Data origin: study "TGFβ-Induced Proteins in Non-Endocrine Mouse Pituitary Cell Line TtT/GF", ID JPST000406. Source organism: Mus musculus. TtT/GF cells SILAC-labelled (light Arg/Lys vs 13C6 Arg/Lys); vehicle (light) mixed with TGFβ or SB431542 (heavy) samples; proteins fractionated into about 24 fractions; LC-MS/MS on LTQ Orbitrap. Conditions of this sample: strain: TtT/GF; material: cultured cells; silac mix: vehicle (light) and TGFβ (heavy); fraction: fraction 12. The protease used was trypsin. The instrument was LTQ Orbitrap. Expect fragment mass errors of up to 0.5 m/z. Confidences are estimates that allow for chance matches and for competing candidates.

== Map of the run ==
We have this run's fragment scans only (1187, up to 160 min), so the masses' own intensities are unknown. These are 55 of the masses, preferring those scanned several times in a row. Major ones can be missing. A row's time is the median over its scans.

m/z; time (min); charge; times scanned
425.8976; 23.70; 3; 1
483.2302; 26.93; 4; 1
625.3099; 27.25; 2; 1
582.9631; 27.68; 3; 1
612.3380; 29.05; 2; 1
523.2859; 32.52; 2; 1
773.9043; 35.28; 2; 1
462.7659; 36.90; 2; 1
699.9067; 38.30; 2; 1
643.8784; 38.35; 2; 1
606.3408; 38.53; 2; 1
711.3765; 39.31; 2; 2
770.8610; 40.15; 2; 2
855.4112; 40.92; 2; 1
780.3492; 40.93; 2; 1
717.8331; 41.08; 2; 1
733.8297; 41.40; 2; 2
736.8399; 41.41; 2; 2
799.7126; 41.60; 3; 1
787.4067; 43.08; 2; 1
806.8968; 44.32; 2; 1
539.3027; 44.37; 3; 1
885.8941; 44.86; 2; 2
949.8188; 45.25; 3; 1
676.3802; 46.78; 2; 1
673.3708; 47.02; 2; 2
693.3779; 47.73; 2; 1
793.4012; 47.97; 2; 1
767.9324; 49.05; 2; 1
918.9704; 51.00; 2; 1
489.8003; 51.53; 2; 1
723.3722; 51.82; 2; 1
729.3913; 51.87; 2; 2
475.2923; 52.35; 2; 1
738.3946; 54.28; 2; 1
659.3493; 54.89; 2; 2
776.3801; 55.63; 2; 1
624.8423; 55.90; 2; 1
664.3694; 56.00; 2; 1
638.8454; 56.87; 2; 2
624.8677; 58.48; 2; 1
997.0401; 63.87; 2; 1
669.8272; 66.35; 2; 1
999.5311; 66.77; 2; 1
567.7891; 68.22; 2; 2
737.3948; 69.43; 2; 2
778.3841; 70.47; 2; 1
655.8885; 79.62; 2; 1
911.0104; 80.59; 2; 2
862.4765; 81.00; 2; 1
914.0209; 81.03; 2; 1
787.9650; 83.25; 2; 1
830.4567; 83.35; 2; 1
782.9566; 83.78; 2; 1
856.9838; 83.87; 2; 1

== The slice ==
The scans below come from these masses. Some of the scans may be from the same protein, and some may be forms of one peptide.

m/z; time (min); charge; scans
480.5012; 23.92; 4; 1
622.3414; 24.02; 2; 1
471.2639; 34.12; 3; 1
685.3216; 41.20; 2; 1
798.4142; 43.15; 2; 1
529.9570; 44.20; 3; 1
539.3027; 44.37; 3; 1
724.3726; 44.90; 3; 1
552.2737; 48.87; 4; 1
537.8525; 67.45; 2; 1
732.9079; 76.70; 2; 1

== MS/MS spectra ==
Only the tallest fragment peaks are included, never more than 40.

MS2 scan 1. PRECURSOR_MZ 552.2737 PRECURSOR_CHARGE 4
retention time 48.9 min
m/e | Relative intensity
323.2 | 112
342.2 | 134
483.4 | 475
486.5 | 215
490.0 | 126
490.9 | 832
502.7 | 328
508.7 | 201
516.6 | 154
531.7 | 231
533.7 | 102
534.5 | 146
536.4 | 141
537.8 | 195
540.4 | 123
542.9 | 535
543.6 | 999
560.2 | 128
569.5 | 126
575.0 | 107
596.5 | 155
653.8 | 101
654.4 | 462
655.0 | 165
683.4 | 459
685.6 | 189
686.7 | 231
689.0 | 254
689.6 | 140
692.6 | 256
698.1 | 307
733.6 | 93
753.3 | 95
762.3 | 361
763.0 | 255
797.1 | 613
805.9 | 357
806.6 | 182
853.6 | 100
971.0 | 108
Rank 1: MPHVQYIHTEASESLC[Carbamidomethyl]GLK[Label:13C(6)]
Conf.: 0.99
Fragment matches:
ion	m/z
y3	323.2
y4	483.4
y5	596.5
y6	683.4
y6^2	342.2
y18^3	692.6
b11^2	654.4
b12^2	698.1
b13^2	762.3
b14^2	805.9
b14^3	537.8
b17^2	971.0
b18^3	685.6
b12-18^2	689.0
b14-18^2	797.1
b15-18^2	853.6

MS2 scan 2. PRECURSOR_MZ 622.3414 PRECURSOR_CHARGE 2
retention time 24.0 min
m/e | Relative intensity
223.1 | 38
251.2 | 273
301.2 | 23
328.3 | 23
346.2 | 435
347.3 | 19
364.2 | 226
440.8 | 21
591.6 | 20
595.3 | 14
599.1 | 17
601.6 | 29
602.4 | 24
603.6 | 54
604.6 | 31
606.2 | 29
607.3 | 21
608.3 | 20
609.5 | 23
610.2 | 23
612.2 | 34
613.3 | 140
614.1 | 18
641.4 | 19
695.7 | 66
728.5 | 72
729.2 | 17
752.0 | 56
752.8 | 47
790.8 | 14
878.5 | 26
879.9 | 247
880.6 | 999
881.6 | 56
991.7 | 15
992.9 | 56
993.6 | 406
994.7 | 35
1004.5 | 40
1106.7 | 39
Rank 1: HLIPAANTGESK[Label:13C(6)]
Conf.: 0.80
Other contenders: other [0.20]
Fragment matches:
ion	m/z
y9	880.6
y9^2	440.8
y10	993.6
y11	1106.7
b2	251.2
b3	364.2
b6	603.6
b10	1004.5
b3-18	346.2
p-18^2	613.3
y9 isotope	881.6
y10 isotope	994.7

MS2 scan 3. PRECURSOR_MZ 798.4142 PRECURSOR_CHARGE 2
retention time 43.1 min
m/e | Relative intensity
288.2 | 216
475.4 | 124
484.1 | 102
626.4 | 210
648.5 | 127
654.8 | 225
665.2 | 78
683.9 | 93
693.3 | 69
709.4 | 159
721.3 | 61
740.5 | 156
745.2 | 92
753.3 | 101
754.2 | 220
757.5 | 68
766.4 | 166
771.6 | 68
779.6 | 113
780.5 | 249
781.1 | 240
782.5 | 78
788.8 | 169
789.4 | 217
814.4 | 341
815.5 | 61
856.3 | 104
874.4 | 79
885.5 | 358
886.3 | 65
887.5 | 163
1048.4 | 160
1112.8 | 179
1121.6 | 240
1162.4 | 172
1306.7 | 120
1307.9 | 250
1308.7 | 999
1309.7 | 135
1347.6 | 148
Rank 1: GGK[Label:13C(6)]PEPPAM[Oxidation]PQPVPTA
Conf.: 0.90
Fragment matches:
ion	m/z
y3	288.2
y7	709.4
y11	1121.6
y13	1347.6
b5	475.4
b8	740.5
b9	887.5
b13	1308.7
p-18^2	789.4
b13 isotope	1309.7

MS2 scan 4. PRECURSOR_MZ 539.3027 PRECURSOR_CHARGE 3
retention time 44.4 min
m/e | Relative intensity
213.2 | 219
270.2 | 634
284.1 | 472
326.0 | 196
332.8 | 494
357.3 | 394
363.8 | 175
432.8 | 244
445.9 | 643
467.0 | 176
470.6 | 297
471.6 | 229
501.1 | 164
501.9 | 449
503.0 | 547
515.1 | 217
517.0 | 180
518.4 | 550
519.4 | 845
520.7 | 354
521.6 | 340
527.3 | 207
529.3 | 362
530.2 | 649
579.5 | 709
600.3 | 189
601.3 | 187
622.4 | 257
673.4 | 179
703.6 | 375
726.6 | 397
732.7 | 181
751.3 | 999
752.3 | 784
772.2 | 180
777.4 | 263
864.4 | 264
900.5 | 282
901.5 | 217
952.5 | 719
Rank 1: LPR[Label:13C(6)]PPPPEM[Oxidation]PESLK[Label:13C(6)]
Conf.: 0.99
Fragment matches:
ion	m/z
y5	579.5
y6	726.6
y6^2	363.8
y8	952.5
y11^2	622.4
y12^2	703.6
y13^3	501.9
b4	470.6
b6^2	332.8
b8^2	445.9
b9^2	519.4
b13^2	732.7

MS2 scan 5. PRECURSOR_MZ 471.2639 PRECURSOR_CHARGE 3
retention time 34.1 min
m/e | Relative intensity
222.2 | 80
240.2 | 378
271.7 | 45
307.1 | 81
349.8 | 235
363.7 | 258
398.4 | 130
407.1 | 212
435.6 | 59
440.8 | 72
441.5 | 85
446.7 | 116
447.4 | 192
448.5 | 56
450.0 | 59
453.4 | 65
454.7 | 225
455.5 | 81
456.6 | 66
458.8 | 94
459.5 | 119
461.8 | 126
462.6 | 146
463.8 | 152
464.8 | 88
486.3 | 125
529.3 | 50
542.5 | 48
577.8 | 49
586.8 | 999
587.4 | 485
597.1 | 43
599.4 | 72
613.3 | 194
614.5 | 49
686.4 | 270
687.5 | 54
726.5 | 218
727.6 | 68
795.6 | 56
Rank 1: LTGRGGGGGTVVGAPR
Conf.: 0.50
Other contenders: other [0.50]
Fragment matches:
ion	m/z
y9^2	407.1
y10^2	435.6
b6	542.5
b6^2	271.7

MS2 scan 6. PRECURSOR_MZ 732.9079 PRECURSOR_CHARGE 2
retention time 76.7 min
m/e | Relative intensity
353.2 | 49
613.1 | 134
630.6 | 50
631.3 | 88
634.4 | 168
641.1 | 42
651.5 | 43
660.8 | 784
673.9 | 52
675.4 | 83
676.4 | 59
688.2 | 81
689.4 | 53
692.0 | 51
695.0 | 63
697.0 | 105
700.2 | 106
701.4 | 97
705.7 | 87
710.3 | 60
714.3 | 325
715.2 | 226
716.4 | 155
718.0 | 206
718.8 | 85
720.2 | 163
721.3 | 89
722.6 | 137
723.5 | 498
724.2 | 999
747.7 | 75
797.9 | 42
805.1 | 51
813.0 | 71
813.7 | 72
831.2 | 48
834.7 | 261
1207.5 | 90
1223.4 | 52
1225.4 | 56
Rank 1: GSPM[Oxidation]EISLPIALSK[Label:13C(6)]
Conf.: 0.95
Fragment matches:
ion	m/z
y3	353.2
y6	634.4
y7	747.7
y8	834.7
y12^2	660.8
b6	631.3
b8	831.2
b7-18	700.2
b12-18	1207.5
p-18^2	724.2

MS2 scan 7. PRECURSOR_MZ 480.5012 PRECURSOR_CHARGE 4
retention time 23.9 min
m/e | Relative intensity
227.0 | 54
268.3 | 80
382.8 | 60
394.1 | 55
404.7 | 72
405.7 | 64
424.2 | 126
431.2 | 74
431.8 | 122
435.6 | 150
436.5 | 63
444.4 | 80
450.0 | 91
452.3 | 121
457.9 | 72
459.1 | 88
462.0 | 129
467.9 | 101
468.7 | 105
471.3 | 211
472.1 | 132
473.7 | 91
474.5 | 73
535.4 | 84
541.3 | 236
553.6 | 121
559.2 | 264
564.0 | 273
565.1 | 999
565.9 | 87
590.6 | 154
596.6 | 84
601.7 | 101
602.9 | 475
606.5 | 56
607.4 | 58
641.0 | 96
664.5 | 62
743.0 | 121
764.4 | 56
Rank 1: ILAHSIEHNQHIEESR[Label:13C(6)]
Conf.: 0.98
Fragment matches:
ion	m/z
y2	268.3
y12^2	743.0
y14^3	565.1
y15^3	602.9
b7	764.4
b7^2	382.8
b11^2	641.0
a6	607.4

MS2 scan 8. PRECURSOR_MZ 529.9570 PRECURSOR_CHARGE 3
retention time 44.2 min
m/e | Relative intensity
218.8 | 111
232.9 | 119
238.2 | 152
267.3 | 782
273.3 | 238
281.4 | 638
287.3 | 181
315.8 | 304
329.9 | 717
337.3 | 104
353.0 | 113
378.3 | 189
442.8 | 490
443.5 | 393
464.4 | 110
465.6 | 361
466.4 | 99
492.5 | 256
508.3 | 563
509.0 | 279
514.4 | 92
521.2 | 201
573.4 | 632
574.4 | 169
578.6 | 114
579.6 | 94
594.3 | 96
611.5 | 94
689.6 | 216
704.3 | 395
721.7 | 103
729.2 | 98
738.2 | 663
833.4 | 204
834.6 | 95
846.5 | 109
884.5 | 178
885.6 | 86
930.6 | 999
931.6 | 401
Rank 1: LPRPPPPEMPESLK
Conf.: 0.99
Fragment matches:
ion	m/z
y5	573.4
y5^2	287.3
y6	704.3
y6^2	353.0
y7	833.4
y8	930.6
y8^2	465.6
y9^2	514.4
y11^2	611.5
y12^2	689.6
y13^2	738.2
y13^3	492.5
b4	464.4
b4^2	232.9
b5^2	281.4
b6^2	329.9
b7^2	378.3
b8	884.5
b8^2	442.8
b9^2	508.3
b13^2	721.7
y5 isotope	574.4
y7 isotope	834.6
b8 isotope	885.6
y8 isotope	931.6

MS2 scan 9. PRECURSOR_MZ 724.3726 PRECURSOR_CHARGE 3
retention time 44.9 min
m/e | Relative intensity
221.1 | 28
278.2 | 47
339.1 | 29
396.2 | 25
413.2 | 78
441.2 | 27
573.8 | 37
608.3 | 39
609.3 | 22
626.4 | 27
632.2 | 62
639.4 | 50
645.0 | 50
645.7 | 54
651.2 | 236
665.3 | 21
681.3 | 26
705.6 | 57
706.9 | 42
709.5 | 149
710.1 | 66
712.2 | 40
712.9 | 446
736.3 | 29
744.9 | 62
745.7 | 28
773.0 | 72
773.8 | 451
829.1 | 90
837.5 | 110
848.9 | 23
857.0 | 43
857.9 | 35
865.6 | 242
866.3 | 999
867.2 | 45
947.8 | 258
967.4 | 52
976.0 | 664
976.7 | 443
Rank 1: GYGYGQGAGTLSTDK[Label:13C(6)]GESLGIK[Label:13C(6)]
Conf.: 0.90
Fragment matches:
ion	m/z
y7	709.5
y11^2	573.8
y15^2	744.9
y16^2	773.8
y17^2	837.5
y18^2	866.3
y19^2	947.8
y20^2	976.0
y20^3	651.2
b2	221.1
b3	278.2
b4	441.2
b6	626.4
b6-18	608.3

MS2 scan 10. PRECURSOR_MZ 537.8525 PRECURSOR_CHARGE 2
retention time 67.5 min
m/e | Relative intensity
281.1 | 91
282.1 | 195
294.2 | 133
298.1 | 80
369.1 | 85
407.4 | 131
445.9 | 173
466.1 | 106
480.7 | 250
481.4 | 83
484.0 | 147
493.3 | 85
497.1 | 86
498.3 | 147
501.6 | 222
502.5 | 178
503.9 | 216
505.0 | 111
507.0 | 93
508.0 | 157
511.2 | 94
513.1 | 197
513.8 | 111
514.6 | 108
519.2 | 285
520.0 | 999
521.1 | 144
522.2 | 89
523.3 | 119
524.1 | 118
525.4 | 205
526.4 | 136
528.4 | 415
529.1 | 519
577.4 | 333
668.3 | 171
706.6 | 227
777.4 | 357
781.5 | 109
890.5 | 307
Rank 1: ALLAEGIILR[Label:13C(6)]
Conf.: 0.99
Fragment matches:
ion	m/z
y2	294.2
y3	407.4
y4	520.0
y5	577.4
y6	706.6
y7	777.4
y8	890.5
y8^2	445.9
b3	298.1
b4	369.1
b5	498.3
b7	668.3
b8	781.5
p-18^2	529.1
y4 isotope	521.1

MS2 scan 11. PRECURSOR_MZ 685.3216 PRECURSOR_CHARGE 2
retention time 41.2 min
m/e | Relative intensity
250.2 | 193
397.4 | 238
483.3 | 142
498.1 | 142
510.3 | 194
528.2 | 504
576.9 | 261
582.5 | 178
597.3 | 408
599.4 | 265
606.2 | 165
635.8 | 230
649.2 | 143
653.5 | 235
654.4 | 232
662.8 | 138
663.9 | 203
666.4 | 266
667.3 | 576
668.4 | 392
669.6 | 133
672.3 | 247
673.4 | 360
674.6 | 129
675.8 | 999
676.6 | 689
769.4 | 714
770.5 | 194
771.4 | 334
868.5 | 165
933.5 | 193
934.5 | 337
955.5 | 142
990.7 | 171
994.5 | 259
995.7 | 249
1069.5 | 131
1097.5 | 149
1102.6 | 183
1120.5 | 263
Rank 1: GTNYYSETGFPK[Label:13C(6)]
Conf.: 0.99
Fragment matches:
ion	m/z
y2	250.2
y3	397.4
y7	771.4
y8	934.5
y9	1097.5
b5	599.4
b10	1120.5
y6-18	666.4
b9-18	955.5

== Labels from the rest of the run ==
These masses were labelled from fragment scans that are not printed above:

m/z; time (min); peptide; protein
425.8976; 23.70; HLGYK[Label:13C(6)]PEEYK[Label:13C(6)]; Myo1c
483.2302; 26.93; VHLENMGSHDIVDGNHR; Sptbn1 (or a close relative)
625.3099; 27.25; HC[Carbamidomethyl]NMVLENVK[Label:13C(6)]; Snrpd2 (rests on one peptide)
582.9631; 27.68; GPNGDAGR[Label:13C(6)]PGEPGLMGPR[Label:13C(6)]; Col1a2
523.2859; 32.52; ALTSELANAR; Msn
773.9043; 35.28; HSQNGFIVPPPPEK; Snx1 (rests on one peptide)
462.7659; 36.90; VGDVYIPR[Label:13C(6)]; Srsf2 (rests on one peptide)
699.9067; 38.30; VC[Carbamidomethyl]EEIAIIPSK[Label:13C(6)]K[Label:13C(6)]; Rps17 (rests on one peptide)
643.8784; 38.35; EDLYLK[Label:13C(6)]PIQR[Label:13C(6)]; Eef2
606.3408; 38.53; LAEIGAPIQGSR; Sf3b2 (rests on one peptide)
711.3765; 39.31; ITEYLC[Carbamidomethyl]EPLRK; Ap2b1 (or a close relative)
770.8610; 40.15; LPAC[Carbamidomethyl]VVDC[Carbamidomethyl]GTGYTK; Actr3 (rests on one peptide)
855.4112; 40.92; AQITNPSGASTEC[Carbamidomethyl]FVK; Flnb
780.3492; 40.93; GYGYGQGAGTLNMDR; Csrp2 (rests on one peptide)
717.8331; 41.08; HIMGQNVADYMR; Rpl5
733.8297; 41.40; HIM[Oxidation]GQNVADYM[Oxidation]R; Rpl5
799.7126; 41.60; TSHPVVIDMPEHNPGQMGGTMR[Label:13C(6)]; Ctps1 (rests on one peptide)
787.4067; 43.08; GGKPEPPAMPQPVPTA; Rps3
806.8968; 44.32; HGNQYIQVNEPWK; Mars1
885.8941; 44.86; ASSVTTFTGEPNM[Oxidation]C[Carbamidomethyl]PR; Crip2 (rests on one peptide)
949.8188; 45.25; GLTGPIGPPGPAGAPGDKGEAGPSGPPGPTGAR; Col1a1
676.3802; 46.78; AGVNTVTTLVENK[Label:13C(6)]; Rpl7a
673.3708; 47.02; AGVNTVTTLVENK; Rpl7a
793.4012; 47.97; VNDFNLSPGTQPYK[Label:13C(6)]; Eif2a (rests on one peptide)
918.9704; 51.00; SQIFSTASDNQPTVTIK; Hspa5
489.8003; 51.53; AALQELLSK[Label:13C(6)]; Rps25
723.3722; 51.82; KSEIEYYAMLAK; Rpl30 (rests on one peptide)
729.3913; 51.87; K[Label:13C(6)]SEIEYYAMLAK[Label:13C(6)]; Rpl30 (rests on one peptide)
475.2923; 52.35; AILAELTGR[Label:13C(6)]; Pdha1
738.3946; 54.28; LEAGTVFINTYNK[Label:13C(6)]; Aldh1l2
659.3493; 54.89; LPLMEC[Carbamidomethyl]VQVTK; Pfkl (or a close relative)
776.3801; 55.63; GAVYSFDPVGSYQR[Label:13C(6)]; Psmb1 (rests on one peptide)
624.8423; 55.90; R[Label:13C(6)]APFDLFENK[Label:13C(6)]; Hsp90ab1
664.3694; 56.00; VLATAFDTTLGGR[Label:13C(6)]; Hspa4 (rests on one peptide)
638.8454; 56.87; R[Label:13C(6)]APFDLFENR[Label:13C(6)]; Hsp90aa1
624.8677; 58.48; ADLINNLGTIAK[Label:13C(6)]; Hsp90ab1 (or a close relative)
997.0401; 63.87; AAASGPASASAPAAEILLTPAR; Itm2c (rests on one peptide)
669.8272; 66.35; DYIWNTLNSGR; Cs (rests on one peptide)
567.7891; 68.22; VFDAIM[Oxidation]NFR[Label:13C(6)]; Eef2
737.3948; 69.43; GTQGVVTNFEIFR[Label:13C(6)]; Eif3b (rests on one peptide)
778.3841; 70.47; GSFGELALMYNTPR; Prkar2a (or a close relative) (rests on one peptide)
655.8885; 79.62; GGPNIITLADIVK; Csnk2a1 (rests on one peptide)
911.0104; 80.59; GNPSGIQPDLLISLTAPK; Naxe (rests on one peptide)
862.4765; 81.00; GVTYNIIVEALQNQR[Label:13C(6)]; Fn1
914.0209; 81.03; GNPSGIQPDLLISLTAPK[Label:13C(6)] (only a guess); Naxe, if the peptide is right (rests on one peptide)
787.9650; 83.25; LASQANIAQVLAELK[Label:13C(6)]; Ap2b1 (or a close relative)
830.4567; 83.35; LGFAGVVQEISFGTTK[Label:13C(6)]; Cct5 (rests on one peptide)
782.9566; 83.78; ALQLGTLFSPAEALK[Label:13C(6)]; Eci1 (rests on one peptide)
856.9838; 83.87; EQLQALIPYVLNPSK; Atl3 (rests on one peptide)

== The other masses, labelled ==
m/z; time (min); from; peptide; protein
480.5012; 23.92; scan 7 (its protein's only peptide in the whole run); ILAHSIEHNQHIEESR[Label:13C(6)]; Samd4a (rests on one peptide)
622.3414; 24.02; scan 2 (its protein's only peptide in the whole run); HLIPAANTGESK[Label:13C(6)] (uncertain); Ywhae, if the peptide is right (rests on one peptide)
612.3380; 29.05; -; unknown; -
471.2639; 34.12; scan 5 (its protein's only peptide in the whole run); LTGRGGGGGTVVGAPR (uncertain); Gigyf2, if the peptide is right (rests on one peptide)
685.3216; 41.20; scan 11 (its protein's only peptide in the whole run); GTNYYSETGFPK[Label:13C(6)]; Tspan6 (rests on one peptide)
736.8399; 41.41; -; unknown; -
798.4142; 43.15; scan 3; GGK[Label:13C(6)]PEPPAM[Oxidation]PQPVPTA; Rps3
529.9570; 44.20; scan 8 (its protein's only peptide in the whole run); LPRPPPPEMPESLK; Slc25a3 (rests on one peptide)
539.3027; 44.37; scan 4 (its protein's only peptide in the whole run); LPR[Label:13C(6)]PPPPEM[Oxidation]PESLK[Label:13C(6)]; Slc25a3 (rests on one peptide)
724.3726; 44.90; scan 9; GYGYGQGAGTLSTDK[Label:13C(6)]GESLGIK[Label:13C(6)]; Csrp1
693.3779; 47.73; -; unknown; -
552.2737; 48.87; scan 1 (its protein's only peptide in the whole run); MPHVQYIHTEASESLC[Carbamidomethyl]GLK[Label:13C(6)]; Timp3 (rests on one peptide)
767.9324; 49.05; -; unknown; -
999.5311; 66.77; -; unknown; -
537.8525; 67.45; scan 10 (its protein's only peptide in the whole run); ALLAEGIILR[Label:13C(6)]; Mrps23 (rests on one peptide)
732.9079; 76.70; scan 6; GSPM[Oxidation]EISLPIALSK[Label:13C(6)]; Lta4h